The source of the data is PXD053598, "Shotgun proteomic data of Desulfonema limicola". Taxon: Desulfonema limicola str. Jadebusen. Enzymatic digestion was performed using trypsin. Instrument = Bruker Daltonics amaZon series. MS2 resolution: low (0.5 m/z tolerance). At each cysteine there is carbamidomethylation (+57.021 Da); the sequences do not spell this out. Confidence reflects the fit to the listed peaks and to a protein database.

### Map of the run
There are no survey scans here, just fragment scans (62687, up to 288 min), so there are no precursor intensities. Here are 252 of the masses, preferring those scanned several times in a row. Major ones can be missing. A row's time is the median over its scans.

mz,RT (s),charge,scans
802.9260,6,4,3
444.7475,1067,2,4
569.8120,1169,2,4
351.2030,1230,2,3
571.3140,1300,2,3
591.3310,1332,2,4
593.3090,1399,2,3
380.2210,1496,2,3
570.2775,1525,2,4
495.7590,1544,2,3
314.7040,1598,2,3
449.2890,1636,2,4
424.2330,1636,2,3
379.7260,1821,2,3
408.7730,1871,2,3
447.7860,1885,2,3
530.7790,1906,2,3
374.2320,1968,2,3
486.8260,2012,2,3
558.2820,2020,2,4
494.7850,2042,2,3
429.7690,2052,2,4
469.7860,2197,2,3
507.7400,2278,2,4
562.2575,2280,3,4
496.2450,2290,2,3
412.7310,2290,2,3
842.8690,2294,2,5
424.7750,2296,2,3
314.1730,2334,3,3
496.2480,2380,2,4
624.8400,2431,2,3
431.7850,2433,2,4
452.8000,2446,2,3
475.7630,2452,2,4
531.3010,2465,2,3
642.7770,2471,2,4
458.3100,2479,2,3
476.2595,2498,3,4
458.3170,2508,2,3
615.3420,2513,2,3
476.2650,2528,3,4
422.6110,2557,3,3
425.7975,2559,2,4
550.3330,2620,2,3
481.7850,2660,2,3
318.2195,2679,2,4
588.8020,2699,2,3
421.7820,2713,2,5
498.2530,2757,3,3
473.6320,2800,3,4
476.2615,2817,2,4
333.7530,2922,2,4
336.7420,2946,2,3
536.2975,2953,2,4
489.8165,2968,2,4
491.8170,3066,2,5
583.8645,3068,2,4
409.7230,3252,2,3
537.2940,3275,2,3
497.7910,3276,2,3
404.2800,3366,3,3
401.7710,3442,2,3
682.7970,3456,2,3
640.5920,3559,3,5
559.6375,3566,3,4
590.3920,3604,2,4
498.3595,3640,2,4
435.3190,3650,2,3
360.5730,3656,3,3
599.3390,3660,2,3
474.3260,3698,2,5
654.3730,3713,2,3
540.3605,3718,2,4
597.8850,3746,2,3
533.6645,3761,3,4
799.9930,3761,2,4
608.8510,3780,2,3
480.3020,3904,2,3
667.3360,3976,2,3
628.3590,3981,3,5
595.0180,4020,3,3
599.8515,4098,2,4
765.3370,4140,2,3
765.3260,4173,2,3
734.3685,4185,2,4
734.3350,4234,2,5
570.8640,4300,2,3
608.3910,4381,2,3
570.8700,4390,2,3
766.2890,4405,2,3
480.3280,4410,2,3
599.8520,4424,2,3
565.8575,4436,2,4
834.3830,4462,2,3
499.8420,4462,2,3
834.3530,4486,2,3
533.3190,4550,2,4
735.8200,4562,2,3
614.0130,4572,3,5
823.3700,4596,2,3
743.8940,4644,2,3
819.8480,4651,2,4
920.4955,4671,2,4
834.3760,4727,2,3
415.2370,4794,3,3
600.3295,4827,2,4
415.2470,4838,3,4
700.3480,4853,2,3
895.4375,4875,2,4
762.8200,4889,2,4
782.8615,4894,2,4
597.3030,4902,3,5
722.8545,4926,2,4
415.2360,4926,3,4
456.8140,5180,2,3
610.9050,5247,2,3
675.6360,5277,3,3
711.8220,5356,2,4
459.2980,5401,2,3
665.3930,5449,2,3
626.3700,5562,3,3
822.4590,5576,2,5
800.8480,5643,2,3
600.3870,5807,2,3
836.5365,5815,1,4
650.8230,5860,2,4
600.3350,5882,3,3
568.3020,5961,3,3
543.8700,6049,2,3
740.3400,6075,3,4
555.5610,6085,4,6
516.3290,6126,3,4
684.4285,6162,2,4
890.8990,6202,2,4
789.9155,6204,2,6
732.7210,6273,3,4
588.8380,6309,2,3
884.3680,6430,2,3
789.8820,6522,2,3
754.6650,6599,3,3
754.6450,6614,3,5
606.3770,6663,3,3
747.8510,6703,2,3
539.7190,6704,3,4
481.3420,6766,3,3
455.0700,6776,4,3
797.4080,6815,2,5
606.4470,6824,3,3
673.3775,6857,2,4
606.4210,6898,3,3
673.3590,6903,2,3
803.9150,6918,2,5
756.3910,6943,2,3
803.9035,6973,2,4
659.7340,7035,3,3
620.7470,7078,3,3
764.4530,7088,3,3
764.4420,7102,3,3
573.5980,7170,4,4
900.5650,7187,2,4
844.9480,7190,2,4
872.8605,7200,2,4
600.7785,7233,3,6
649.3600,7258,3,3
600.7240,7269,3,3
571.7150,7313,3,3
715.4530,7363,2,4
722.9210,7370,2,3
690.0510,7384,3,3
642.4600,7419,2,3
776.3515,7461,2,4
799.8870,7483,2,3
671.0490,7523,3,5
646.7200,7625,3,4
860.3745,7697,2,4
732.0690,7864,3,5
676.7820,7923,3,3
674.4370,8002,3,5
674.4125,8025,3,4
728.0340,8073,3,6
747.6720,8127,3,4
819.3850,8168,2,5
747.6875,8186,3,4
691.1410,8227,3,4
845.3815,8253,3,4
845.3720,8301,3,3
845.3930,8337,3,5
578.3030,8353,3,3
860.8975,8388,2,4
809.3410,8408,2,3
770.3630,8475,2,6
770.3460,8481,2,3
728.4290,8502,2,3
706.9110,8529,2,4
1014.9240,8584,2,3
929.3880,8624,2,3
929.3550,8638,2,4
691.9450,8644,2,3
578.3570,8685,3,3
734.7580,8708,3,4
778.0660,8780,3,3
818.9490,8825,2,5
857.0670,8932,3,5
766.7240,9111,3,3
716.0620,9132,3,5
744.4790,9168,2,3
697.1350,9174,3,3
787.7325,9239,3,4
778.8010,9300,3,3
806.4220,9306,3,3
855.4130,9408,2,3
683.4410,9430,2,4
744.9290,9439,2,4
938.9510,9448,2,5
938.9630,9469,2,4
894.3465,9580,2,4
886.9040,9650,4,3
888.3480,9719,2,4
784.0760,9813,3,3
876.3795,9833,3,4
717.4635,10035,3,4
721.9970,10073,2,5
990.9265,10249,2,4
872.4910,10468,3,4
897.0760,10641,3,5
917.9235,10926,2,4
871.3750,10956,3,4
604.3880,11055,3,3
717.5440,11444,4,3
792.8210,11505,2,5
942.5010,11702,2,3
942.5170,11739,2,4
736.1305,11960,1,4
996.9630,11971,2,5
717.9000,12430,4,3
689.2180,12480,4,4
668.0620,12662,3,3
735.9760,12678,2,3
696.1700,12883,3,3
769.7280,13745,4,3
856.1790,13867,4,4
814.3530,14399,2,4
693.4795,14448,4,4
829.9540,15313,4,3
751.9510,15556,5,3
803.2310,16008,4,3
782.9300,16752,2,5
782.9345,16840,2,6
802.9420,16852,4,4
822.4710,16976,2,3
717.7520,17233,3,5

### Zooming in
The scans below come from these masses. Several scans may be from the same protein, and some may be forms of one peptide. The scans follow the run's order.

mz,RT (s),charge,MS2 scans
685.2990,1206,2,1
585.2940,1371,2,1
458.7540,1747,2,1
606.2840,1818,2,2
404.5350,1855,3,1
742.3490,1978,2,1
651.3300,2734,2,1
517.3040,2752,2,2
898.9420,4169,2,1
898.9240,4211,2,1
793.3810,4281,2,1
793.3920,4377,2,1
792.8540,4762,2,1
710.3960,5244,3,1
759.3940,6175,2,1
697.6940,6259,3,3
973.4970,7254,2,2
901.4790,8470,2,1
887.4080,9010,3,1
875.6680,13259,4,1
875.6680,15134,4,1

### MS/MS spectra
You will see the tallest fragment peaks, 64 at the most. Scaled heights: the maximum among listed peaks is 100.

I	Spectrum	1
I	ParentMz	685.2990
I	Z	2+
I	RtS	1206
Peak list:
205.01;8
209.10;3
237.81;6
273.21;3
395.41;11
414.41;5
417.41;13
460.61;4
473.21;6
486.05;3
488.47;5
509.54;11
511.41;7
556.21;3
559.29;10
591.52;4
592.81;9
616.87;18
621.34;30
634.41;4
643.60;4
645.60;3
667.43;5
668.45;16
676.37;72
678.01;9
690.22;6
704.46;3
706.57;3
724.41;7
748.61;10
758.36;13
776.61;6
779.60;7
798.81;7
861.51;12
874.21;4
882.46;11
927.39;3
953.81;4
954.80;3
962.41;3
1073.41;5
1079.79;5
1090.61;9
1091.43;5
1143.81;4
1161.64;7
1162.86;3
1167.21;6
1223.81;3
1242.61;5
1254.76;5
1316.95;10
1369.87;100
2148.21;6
Candidate sequences: {"HAAHAGSNDFASGK": "confident, 99%"}
From: Extracellular solute-binding protein, family 5 (dnl_52970, A0A975BCM1)
Matched peaks: 676.37 is precursor-H2O^2+ | 616.87 is y13^2+ | 417.41 is b4 | 861.51 is b9 | 882.46 is y9 | 509.54 is y5 | 1090.61 is y11 | 1161.64 is y12 | 1091.43 is y11 isotope | 488.47 is b5 | 273.21 is y3-H2O | 1223.81 is b13 | 209.10 is b2

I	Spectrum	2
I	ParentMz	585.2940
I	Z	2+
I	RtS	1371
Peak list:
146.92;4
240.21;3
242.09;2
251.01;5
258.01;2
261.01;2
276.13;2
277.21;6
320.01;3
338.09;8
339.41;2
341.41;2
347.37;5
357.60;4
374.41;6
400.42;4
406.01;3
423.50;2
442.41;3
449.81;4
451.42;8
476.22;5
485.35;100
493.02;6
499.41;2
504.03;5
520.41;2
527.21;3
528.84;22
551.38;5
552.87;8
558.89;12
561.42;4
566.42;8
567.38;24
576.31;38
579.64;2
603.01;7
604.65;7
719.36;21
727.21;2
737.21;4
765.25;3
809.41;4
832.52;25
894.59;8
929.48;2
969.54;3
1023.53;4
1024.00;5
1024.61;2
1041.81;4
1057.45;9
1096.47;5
Candidate sequences: {"LSHLDQEAEK": "confident, 99%"}
From: ATP synthase subunit b (atpF4, A0A975GEV4)
Matched peaks: 485.35 is y8^2+ | 576.31 is precursor-H2O^2+ | 832.52 is y7 | 528.84 is y9^2+ | 719.36 is y6 | 451.42 is b4 | 566.42 is b5 | 894.59 is b8 | 476.22 is y4 | 347.37 is y3 | 1023.53 is b9 | 969.54 is y8 | 423.50 is a4

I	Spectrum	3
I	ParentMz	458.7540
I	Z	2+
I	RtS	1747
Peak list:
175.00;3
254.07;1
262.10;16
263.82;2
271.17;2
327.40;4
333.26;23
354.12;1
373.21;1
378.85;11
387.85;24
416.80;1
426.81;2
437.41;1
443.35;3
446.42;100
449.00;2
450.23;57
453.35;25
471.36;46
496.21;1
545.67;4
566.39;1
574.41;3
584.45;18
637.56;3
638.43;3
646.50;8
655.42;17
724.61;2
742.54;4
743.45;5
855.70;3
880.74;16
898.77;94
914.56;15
Candidate sequences: {"AAQTVLASR": "confident, 99%"}
From: Phospho-2-dehydro-3-deoxyheptonate aldolase (aroF3, A0A975BA40)
Matched peaks: 446.42 is y4 | 450.23 is precursor-H2O^2+ | 471.36 is b5 | 453.35 is b5-H2O | 387.85 is y7^2+ | 333.26 is y3 | 584.45 is b6 | 655.42 is b7 | 262.10 is y2 | 378.85 is y7-H2O^2+ | 646.50 is y6 | 742.54 is b8 | 443.35 is a5 | 637.56 is b7-H2O | 566.39 is b6-H2O

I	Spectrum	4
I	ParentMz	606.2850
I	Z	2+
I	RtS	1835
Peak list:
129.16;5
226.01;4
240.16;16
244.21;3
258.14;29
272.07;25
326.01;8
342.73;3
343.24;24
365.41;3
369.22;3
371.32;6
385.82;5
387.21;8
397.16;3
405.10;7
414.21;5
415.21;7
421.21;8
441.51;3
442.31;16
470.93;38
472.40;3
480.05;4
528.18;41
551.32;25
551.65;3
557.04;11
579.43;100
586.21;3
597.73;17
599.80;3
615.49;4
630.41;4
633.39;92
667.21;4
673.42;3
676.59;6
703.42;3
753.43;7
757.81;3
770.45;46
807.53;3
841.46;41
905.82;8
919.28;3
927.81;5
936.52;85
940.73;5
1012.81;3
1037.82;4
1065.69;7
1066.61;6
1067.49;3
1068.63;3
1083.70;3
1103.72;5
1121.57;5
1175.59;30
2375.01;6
Candidate sequences: {"VGDVAHPMEEK": "confident, 99%"}
From: Desulfoferrodoxin (dfx, A0A975B5G4)
Matched peaks: 579.43 is b6 | 633.39 is y5 | 936.52 is b9 | 770.45 is y6 | 841.46 is y7 | 528.18 is y9^2+ | 470.93 is y8^2+ | 258.14 is y2-H2O | 551.32 is a6 | 272.07 is b3 | 343.24 is a4 | 442.31 is b5 | 557.04 is y10^2+ | 421.21 is y7^2+ | 387.21 is y3-H2O | 1065.69 is b10 | 753.43 is y6-NH3 | 676.59 is b7 | 1066.61 is b10 isotope | 371.32 is b4 | 385.82 is y6^2+ | 615.49 is y5-H2O | 807.53 is b8 | 244.21 is a3

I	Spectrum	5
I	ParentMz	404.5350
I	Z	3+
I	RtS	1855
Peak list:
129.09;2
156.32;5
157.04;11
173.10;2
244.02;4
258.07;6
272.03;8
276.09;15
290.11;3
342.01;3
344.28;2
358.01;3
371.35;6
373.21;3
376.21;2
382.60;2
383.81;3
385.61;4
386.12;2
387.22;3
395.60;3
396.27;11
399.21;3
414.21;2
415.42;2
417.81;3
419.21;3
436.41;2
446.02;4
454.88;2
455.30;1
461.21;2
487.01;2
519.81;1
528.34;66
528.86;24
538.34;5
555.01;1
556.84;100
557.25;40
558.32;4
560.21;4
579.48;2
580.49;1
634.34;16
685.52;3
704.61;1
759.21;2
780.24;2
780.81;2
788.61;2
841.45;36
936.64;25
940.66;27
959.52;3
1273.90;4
The same neutral mass as scan 4, in a different charge state and at about the same time. The peaks in common include that scan's b3, b4, b6, b9, y6^2+, y7, y9^2+ and y10^2+.
Candidate sequences: {"VGDVAHPMEEK": "confident, 99%"}
From: Desulfoferrodoxin (dfx, A0A975B5G4)
Matched peaks: 556.84 is y10^2+ | 528.34 is y9^2+ | 841.45 is y7 | 940.66 is y8 | 936.64 is b9 | 276.09 is y2 | 157.04 is b2 | 272.03 is b3 | 371.35 is b4 | 385.61 is y6^2+ | 387.22 is y3-H2O | 290.11 is b6^2+ | 579.48 is b6

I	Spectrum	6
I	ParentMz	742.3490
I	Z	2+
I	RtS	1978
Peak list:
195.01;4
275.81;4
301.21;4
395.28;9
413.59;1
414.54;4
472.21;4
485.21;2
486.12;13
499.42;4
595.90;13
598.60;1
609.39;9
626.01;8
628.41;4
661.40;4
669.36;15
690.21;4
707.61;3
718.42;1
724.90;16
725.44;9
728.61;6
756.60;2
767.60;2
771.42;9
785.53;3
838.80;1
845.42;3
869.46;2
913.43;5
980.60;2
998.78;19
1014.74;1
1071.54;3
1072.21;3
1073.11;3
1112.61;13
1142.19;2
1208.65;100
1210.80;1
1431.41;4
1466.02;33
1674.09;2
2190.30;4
Candidate sequences: {"FQHGTGQLENPQK": "confident, 99%"}
From: Large ribosomal subunit protein uL29 (rpmC, A0A975B4Z1)
Matched peaks: 1208.65 is y11 | 998.78 is b9 | 595.90 is y11-H2O^2+ | 1112.61 is b10 | 486.12 is y4 | 395.28 is b3-H2O | 728.61 is y6 | 913.43 is y8 | 628.41 is b6 | 1071.54 is y10 | 980.60 is b9-H2O | 869.46 is b8

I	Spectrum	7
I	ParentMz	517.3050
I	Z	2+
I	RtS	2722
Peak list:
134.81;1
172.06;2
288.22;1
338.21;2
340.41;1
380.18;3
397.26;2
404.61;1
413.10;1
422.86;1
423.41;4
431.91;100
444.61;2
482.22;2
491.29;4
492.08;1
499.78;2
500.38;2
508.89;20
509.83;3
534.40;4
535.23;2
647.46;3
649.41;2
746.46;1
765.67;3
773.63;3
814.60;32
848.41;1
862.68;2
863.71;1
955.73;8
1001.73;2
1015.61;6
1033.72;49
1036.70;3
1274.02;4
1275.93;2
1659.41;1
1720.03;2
Candidate sequences: {"GNPGAHIVLR": "confident, 99%"}
From: Phospho-2-dehydro-3-deoxyheptonate aldolase (aroF3, A0A975BA40)
Matched peaks: 431.91 is y8^2+ | 534.40 is b6 | 765.67 is y7 | 380.18 is b5-NH3 | 647.46 is b7 | 862.68 is y8 | 500.38 is y4 | 397.26 is b5 | 535.23 is b6 isotope | 863.71 is y8 isotope

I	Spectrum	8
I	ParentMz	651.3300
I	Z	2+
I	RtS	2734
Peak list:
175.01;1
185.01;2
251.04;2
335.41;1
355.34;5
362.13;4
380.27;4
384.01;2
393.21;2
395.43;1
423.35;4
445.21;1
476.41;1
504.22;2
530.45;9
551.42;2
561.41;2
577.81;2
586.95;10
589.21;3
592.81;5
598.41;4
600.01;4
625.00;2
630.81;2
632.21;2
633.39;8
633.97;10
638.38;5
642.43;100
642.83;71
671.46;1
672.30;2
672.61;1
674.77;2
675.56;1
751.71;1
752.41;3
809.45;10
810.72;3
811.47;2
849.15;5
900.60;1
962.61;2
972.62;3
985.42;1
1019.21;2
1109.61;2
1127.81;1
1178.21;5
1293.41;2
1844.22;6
Candidate sequences: {"EIHLGNSGTSMR": "probable, 95%"}
From: 3-phosphoshikimate 1-carboxyvinyltransferase (aroA, A0A975B9I2)
Matched peaks: 642.43 is precursor-H2O^2+ | 809.45 is y8 | 586.95 is y11^2+ | 530.45 is y10^2+ | 638.38 is y6 | 362.13 is b3-H2O | 380.27 is b3 | 752.41 is y7 | 551.42 is y5 | 393.21 is y3 | 1109.61 is b11-H2O

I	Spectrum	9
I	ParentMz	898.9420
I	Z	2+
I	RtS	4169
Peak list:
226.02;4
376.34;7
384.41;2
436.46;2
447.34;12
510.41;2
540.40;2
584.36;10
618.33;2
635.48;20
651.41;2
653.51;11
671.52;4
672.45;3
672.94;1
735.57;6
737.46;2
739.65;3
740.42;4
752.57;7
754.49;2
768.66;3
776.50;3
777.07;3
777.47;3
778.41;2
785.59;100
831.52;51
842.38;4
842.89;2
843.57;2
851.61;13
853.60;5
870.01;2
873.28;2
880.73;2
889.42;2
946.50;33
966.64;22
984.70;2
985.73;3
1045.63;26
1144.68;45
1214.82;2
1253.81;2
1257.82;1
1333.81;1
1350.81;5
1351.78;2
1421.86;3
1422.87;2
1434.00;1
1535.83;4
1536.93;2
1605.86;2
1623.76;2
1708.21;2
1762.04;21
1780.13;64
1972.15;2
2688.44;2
Candidate sequences: {"NLPQSIVVDCSHANSR": "confident, 99%"}
From: Phospho-2-dehydro-3-deoxyheptonate aldolase (aroF3, A0A975BA40)
Matched peaks: 785.59 is y14^2+ | 831.52 is y7 | 1144.68 is y10 | 946.50 is y8 | 1045.63 is y9 | 966.64 is b9 | 635.48 is b6-H2O | 851.61 is b8 | 447.34 is y4 | 653.51 is b6 | 584.36 is y5 | 376.34 is y3 | 752.57 is b7 | 735.57 is b7-NH3 | 1350.81 is b12 | 842.38 is y15^2+ | 1535.83 is b14 | 671.52 is y6 | 1421.86 is b13 | 776.50 is y14-H2O^2+ | 768.66 is b14^2+ | 1422.87 is b13 isotope | 436.46 is b4-NH3 | 1351.78 is b12 isotope | 540.40 is b5 | 1536.93 is b14 isotope | 1605.86 is b15-NH3 | 1333.81 is b12-NH3

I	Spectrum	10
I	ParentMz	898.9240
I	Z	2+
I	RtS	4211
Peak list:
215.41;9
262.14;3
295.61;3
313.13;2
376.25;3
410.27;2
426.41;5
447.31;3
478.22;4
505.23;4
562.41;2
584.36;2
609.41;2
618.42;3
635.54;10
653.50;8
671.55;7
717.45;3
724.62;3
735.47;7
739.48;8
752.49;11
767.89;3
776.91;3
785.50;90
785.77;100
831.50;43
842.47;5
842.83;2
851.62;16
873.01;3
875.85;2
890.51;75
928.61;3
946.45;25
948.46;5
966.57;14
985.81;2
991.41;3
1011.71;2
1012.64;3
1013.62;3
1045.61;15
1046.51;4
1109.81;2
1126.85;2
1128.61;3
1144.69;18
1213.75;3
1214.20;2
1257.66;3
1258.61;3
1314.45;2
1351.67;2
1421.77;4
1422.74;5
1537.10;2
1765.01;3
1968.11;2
The same precursor as scan 9. The peaks in common include that scan's y4, y5, y6, y7, y8, y9, y10 and y14^2+.
Candidate sequences: {"NLPQSIVVDCSHANSR": "confident, 98%"}
From: Phospho-2-dehydro-3-deoxyheptonate aldolase (aroF3, A0A975BA40)
Matched peaks: 785.77 is y14^2+ | 831.50 is y7 | 946.45 is y8 | 1144.69 is y10 | 851.62 is b8 | 1045.61 is y9 | 966.57 is b9 | 752.49 is b7 | 635.54 is b6-H2O | 653.50 is b6 | 735.47 is b7-NH3 | 671.55 is y6 | 1422.74 is b13 isotope | 1421.77 is b13 | 1046.51 is y9 isotope | 1257.66 is y11 | 1258.61 is y11 isotope | 447.31 is y4 | 376.25 is y3 | 262.14 is y2 | 1213.75 is b11 | 928.61 is y8-H2O | 724.62 is a7 | 584.36 is y5

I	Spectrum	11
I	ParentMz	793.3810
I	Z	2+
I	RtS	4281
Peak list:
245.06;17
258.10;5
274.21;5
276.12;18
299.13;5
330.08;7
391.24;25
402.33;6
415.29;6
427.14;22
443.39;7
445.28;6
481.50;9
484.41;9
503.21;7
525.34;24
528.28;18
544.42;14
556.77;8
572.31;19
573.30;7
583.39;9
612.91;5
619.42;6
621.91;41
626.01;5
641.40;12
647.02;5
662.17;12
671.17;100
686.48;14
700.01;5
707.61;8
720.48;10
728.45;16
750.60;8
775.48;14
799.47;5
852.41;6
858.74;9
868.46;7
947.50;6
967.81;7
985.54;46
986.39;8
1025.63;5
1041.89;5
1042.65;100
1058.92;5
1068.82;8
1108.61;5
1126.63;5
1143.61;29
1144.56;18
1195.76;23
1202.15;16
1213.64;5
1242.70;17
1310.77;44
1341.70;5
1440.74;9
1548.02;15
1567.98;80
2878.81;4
Candidate sequences: {"LMVVTGPCSIHDEK": "confident, 99%"}
From: Phospho-2-dehydro-3-deoxyheptonate aldolase (aroF3, A0A975BA40)
Matched peaks: 1042.65 is y9 | 671.17 is y12^2+ | 985.54 is y8 | 1310.77 is b12 | 621.91 is y11^2+ | 1143.61 is y10 | 391.24 is y3 | 1195.76 is b11 | 572.31 is y10^2+ | 1144.56 is y10 isotope | 276.12 is y2 | 528.28 is y4 | 245.06 is b2 | 1242.70 is y11 | 728.45 is y6 | 544.42 is b5 | 641.40 is y5 | 720.48 is b13^2+ | 484.41 is y8-H2O^2+ | 583.39 is b6-H2O | 986.39 is y8 isotope | 443.39 is b4 | 415.29 is a4 | 1126.63 is y10-NH3 | 258.10 is y2-H2O | 612.91 is y11-H2O^2+ | 647.02 is b12-H2O^2+ | 1025.63 is y9-NH3 | 1341.70 is y12

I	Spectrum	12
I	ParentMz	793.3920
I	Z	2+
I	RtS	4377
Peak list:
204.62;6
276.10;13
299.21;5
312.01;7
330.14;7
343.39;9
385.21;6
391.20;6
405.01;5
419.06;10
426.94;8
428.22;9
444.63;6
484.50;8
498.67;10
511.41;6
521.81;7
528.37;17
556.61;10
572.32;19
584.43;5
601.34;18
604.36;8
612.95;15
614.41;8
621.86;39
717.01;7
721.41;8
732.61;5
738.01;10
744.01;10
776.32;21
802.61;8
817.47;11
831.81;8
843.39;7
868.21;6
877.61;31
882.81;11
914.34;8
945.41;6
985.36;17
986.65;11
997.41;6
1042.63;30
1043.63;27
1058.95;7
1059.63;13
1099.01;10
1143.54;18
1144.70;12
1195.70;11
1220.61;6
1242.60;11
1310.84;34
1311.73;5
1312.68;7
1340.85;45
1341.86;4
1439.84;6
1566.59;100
The same precursor as scan 11, but 2 min later. The peaks in common include scan 11's y3, y4, y8, y9, y10, y10^2+, y11 and y11^2+.
Candidate sequences: {"LMVVTGPCSIHDEK": "confident, 99%"}
From: Phospho-2-dehydro-3-deoxyheptonate aldolase (aroF3, A0A975BA40)
Matched peaks: 621.86 is y11^2+ | 1310.84 is b12 | 1042.63 is y9 | 572.32 is y10^2+ | 1143.54 is y10 | 601.34 is b6 | 528.37 is y4 | 985.36 is y8 | 612.95 is y11-H2O^2+ | 276.10 is y2 | 1144.70 is y10 isotope | 1195.70 is b11 | 1242.60 is y11 | 484.50 is y8-H2O^2+ | 521.81 is y9^2+ | 511.41 is y4-NH3 | 444.63 is y7^2+ | 1439.84 is b13 | 391.20 is y3 | 945.41 is b9 | 1311.73 is b12 isotope | 584.43 is b6-NH3

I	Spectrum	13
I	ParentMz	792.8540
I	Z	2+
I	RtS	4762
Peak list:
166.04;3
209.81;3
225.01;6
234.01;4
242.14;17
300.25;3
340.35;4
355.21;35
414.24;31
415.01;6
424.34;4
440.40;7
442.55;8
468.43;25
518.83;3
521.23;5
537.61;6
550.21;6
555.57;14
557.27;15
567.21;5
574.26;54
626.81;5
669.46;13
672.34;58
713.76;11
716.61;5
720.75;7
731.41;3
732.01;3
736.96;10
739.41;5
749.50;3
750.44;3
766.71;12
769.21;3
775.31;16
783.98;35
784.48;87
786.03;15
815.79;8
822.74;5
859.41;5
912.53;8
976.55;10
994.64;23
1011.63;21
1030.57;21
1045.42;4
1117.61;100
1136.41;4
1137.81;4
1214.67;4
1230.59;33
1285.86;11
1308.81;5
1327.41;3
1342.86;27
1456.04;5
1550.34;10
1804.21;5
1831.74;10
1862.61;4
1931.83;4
Candidate sequences: {"LQLISNDQVCGGGSH": "confident, 99%"}
From: Dinitrogenase iron-molybdenum cofactor domain-containing protein (dnl_53030, A0A975GIU0)
Matched peaks: 1117.61 is y11 | 672.34 is y13^2+ | 574.26 is y6 | 783.98 is precursor-H2O^2+ | 355.21 is b3 | 1230.59 is y12 | 414.24 is y5 | 1342.86 is b13 | 468.43 is b4 | 994.64 is b9-NH3 | 1030.57 is y10 | 1011.63 is b9 | 242.14 is b2 | 557.27 is y6-NH3 | 555.57 is b5 | 669.46 is b6 | 766.71 is b7-H2O | 1285.86 is b12 | 912.53 is b8 | 440.40 is a4 | 537.61 is b5-H2O | 300.25 is y3

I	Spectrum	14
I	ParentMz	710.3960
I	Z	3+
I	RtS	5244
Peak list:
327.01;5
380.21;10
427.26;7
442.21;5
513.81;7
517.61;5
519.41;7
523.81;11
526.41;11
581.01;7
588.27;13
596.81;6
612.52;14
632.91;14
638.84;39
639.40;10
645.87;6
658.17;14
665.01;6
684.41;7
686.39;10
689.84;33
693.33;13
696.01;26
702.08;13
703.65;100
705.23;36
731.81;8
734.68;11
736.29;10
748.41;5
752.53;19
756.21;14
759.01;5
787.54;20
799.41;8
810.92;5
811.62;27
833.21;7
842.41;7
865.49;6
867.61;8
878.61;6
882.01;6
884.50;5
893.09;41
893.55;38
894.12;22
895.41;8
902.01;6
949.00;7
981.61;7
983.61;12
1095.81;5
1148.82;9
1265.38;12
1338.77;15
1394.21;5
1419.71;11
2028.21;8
Candidate sequences: {"TDKPNPVLPSQLHNAAIVSK": "confident, 99%"}
From: Extracellular solute-binding protein, family 5 (dnl_52970, A0A975BCM1)
Matched peaks: 893.09 is y17^2+ | 638.84 is y18^3+ | 705.23 is b13-H2O^2+ | 689.84 is y13^2+ | 787.54 is y15^2+ | 752.53 is b7 | 632.91 is y12^2+ or b18^3+ | 702.08 is y7 | 588.27 is y6 | 2028.21 is y19 | 684.41 is y7-H2O | 842.41 is b16^2+ | 865.49 is b8 | 645.87 is b12^2+ | 442.21 is b4

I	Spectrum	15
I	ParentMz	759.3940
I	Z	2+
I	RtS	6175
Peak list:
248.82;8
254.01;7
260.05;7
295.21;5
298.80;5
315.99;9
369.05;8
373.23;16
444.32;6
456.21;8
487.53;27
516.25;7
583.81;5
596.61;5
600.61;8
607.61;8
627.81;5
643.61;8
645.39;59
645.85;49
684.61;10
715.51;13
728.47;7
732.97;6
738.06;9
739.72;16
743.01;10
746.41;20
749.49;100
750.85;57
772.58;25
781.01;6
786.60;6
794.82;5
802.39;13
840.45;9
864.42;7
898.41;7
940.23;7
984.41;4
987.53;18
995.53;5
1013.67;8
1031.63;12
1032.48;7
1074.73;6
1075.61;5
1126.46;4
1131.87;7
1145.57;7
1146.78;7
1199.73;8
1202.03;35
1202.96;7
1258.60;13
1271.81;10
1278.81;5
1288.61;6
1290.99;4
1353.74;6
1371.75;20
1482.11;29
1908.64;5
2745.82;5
Candidate sequences: {"DISAGSSQGDLNLLK": "confident, 99%"}
From: 3-phosphoshikimate 1-carboxyvinyltransferase (aroA, A0A975B9I2)
Matched peaks: 645.39 is y13^2+ | 750.85 is precursor-H2O^2+ | 487.53 is y4 | 772.58 is y7 | 1371.75 is b14 | 746.41 is b8 | 987.53 is y9 | 373.23 is y3 | 1258.60 is b13 | 715.51 is y6 | 1031.63 is b11 | 1271.81 is y13-H2O | 315.99 is b3 | 369.05 is b4-H2O | 600.61 is y5 | 1013.67 is b11-H2O | 1131.87 is y11 | 1145.57 is b12 | 1032.48 is b11 isotope | 260.05 is y2 | 728.47 is b8-H2O | 1074.73 is y10 | 786.60 is b9-NH3 | 444.32 is b5 | 1353.74 is b14-H2O | 1075.61 is y10 isotope

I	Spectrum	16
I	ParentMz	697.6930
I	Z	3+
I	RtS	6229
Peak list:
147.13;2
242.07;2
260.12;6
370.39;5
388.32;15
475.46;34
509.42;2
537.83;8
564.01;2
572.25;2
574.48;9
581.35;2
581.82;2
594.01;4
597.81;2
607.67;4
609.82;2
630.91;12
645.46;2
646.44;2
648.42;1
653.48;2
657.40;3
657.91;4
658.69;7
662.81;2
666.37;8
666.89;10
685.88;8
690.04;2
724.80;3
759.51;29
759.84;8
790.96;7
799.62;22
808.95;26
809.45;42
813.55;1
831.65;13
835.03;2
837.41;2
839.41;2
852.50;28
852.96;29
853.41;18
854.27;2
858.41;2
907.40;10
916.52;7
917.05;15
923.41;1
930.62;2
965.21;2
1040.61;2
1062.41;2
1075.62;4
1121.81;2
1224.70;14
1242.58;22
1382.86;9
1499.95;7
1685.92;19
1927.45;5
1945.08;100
Candidate sequences: {"GGQRPNYDSVSVADAVSQLK": "confident, 99%"}
From: Phospho-2-dehydro-3-deoxyheptonate aldolase (aroF3, A0A975BA40)
Matched peaks: 1945.08 is b19 | 475.46 is y4 | 759.51 is b15^2+ | 852.50 is b17^2+ | 808.95 is b16^2+ | 1685.92 is b17-H2O | 388.32 is y3 | 831.65 is y8 | 630.91 is b12^2+ | 574.48 is y5 | 666.37 is b13^2+ | 537.83 is b10^2+ | 1499.95 is b15-H2O | 370.39 is y3-H2O | 657.40 is b13-H2O^2+ | 581.35 is b11^2+ | 645.46 is y6 | 509.42 is y10^2+ | 930.62 is y9

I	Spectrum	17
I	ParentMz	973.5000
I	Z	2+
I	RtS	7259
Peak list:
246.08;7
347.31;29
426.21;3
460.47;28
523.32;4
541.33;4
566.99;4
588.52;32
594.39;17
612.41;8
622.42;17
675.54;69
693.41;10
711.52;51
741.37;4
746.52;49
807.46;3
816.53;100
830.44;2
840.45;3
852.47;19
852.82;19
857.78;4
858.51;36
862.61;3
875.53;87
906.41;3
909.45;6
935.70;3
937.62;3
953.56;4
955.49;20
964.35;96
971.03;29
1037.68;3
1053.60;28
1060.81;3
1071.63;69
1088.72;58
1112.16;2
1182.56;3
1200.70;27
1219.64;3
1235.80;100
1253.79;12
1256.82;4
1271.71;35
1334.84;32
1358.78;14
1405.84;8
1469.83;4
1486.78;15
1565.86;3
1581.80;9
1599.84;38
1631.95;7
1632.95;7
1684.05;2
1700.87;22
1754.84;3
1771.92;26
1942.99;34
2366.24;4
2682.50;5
Candidate sequences: {"AGDAPEAVFNVEASQITAR": "confident, 99%"}
From: Desulfoferrodoxin (dfx, A0A975B5G4)
Matched peaks: 816.53 is y15^2+ | 1235.80 is y11 | 964.35 is precursor-H2O^2+ | 875.53 is y8 | 1071.63 is b11 | 675.54 is y6 | 1088.72 is y10 | 711.52 is b8 | 746.52 is y7 | 1599.84 is b16 | 858.51 is b9 | 1271.71 is b13 | 588.52 is y5 | 1334.84 is y12 | 347.31 is y3 | 460.47 is y4 | 1053.60 is b11-H2O | 1200.70 is b12 | 1771.92 is b18 | 1700.87 is b17 | 955.49 is b10-NH3 | 594.39 is b7-H2O | 1486.78 is b15 | 1358.78 is b14 | 1253.79 is b13-H2O | 693.41 is b8-H2O | 1581.80 is b16-H2O | 612.41 is b7 | 1405.84 is y13 | 1631.95 is y15 | 1632.95 is y15 isotope | 909.45 is y17^2+ | 1469.83 is b15-NH3 | 523.32 is b6-H2O | 541.33 is b6 | 840.45 is b9-H2O | 1754.84 is b18-NH3 | 807.46 is y15-H2O^2+ | 1182.56 is b12-H2O | 1684.05 is b17-NH3 | 830.44 is a9

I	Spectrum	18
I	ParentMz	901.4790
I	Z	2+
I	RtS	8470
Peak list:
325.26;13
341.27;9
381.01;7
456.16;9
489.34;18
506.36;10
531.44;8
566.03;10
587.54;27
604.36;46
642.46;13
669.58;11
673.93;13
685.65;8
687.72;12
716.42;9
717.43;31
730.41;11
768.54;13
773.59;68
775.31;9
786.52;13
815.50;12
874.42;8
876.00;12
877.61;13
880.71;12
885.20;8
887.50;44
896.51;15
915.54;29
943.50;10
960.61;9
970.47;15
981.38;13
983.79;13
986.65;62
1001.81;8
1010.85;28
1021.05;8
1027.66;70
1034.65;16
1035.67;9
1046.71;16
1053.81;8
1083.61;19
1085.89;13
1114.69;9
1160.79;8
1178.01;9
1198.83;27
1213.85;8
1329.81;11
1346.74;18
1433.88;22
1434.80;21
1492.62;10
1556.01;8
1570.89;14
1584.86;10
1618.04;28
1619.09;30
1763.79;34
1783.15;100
Candidate sequences: {"IAAISPQSFLGIDQEGR": "confident, 99%"}
From: Phospho-2-dehydro-3-deoxyheptonate aldolase (aroF3, A0A975BA40)
Matched peaks: 604.36 is y5 | 887.50 is y8 | 717.43 is y6 | 1619.09 is y15 isotope | 915.54 is b9 | 1618.04 is y15 | 1198.83 is b12 | 1433.88 is y13 | 1434.80 is y13 isotope | 489.34 is y4 | 1346.74 is y12 | 1034.65 is y9 | 1570.89 is b15 | 673.93 is y12^2+ | 768.54 is b8 | 1329.81 is y12-NH3 | 341.27 is a4 | 1035.67 is y9 isotope

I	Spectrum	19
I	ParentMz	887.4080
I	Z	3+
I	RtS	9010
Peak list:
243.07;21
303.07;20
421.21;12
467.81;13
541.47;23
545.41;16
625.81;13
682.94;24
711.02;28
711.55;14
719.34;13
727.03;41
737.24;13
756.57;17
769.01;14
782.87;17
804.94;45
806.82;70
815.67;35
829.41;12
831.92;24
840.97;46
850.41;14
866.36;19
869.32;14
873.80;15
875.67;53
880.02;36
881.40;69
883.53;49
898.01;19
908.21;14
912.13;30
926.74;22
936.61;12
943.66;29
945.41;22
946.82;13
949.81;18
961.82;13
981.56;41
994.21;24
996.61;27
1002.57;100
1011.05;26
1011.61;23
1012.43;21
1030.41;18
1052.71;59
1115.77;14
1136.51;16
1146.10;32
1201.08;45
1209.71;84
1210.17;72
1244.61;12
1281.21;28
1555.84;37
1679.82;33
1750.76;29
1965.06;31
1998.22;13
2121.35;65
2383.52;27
Candidate sequences: {"IEQGIVEVLASTGDNHLGGDDFDMK": "probable, 90%"}
From: Chaperone protein, DnaK-like (dnl_45070, A0A975GI14)
Matched peaks: 1209.71 is y23^2+ | 806.82 is y23^3+ | 881.40 is precursor-H2O^3+ | 2121.35 is b21 | 1052.71 is b10 | 804.94 is y15^2+ | 981.56 is b9 | 880.02 is b17-H2O^2+ | 1679.82 is y16 | 711.02 is y13^2+ | 1011.05 is y19^2+ | 541.47 is b5 | 243.07 is b2 | 866.36 is y8-H2O

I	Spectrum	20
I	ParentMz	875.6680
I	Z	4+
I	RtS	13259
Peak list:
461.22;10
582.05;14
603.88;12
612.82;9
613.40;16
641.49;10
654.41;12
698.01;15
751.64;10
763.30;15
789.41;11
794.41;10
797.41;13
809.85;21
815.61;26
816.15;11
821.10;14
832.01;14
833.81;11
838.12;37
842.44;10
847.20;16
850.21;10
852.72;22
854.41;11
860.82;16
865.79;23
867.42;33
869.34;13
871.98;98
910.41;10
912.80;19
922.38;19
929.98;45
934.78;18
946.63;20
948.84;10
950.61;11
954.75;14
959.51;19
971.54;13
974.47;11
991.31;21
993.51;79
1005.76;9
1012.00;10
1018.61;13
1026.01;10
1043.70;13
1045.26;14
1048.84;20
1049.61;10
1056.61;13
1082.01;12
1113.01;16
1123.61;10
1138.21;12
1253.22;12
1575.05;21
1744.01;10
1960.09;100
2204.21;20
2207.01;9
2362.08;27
Candidate sequences: {"YGVSITDECISWETTQQLILSAHEHLLNNK": "probable, 90%"}
From: Phospho-2-dehydro-3-deoxyheptonate aldolase (aroF3, A0A975BA40)
Matched peaks: 1960.09 is y17 | 871.98 is b15^2+ | 929.98 is y16^2+ | 867.42 is y7 | 2362.08 is y20 | 815.61 is y14^2+ | 922.38 is y23^3+ | 613.40 is b11^2+ | 1113.01 is b19^2+ or y29^3+ | 1045.26 is y18^2+ | 582.05 is y10^2+ | 1056.61 is b18^2+ | 971.54 is y17-H2O^2+ | 654.41 is y17^3+ | 1138.21 is y19^2+ | 751.64 is y13^2+ | 2207.01 is b19-H2O

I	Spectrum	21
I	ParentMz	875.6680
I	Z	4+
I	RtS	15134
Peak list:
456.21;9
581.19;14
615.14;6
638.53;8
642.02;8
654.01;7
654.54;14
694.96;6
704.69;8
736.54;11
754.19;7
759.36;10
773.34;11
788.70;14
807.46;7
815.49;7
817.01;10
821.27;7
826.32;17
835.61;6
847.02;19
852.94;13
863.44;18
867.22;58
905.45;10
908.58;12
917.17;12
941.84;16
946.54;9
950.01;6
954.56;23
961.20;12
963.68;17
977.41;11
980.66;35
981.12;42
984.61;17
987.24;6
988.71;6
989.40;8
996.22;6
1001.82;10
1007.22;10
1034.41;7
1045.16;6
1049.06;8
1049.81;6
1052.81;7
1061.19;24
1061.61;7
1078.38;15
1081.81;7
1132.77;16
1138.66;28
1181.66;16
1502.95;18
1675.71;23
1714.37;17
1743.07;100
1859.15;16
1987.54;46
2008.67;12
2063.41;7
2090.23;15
Same precursor as scan 20, but 31 min later. The peaks in common include scan 20's y7, y14^2+ and y18^2+.
Candidate sequences: {"YGVSITDECISWETTQQLILSAHEHLLNNK": "probable, 90%"}
From: Phospho-2-dehydro-3-deoxyheptonate aldolase (aroF3, A0A975BA40)
Matched peaks: 1743.07 is b15 | 867.22 is y7 | 980.66 is y17^2+ | 1138.66 is b10 | 1061.19 is y27^3+ | 1181.66 is y20^2+ | 1859.15 is y16 | 736.54 is b7 | 759.36 is y19^3+ | 638.53 is y11^2+ | 815.49 is y14^2+ | 1045.16 is y18^2+ | 694.96 is y12^2+

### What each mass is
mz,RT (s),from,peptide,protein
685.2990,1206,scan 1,HAAHAGSNDFASGK,"Extracellular solute-binding protein, family 5 (A0A975BCM1)"
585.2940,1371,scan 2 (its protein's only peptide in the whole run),LSHLDQEAEK,atpF4 (rests on one peptide)
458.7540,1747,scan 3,AAQTVLASR,aroF3
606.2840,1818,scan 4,VGDVAHPMEEK,dfx
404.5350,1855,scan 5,VGDVAHPMEEK,dfx
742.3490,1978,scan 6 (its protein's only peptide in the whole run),FQHGTGQLENPQK,rpmC (rests on one peptide)
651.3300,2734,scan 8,EIHLGNSGTSMR,aroA
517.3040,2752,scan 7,GNPGAHIVLR,aroF3
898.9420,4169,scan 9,NLPQSIVVDCSHANSR,aroF3
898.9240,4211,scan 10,NLPQSIVVDCSHANSR,aroF3
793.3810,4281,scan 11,LMVVTGPCSIHDEK,aroF3
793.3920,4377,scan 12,LMVVTGPCSIHDEK,aroF3
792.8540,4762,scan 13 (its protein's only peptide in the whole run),LQLISNDQVCGGGSH,Dinitrogenase iron-molybdenum cofactor domain-containing protein (A0A975GIU0) (rests on one peptide)
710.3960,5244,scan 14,TDKPNPVLPSQLHNAAIVSK,"Extracellular solute-binding protein, family 5 (A0A975BCM1)"
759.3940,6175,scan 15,DISAGSSQGDLNLLK,aroA
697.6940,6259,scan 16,GGQRPNYDSVSVADAVSQLK,aroF3
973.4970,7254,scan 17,AGDAPEAVFNVEASQITAR,dfx
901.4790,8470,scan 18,IAAISPQSFLGIDQEGR,aroF3
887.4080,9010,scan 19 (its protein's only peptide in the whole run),IEQGIVEVLASTGDNHLGGDDFDMK,"Chaperone protein, DnaK-like (A0A975GI14) (rests on one peptide)"
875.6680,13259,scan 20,YGVSITDECISWETTQQLILSAHEHLLNNK,aroF3
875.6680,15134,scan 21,YGVSITDECISWETTQQLILSAHEHLLNNK,aroF3

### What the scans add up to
- Scans 1 and 14: 2 peptides of Extracellular solute-binding protein, family 5 (dnl_52970, A0A975BCM1). These scans cover residues 143-162 and 164-177 of its 524 residues.
- Scans 3, 7, 9, 10, 11, 12, 16, 18, 20 and 21: 7 peptides of Phospho-2-dehydro-3-deoxyheptonate aldolase (aroF3, A0A975BA40). These scans cover residues 31-39, 53-66, 200-216, 224-253, 256-271 and 320-349 of its 361 residues.
- Scans 4, 5 and 17: 2 peptides of Desulfoferrodoxin (dfx, A0A975B5G4). These scans cover residues 64-74 and 95-113 of its 124 residues.
- Scans 8 and 15: 2 peptides of 3-phosphoshikimate 1-carboxyvinyltransferase (aroA, A0A975B9I2). These scans cover residues 84-95 and 259-273 of its 419 residues.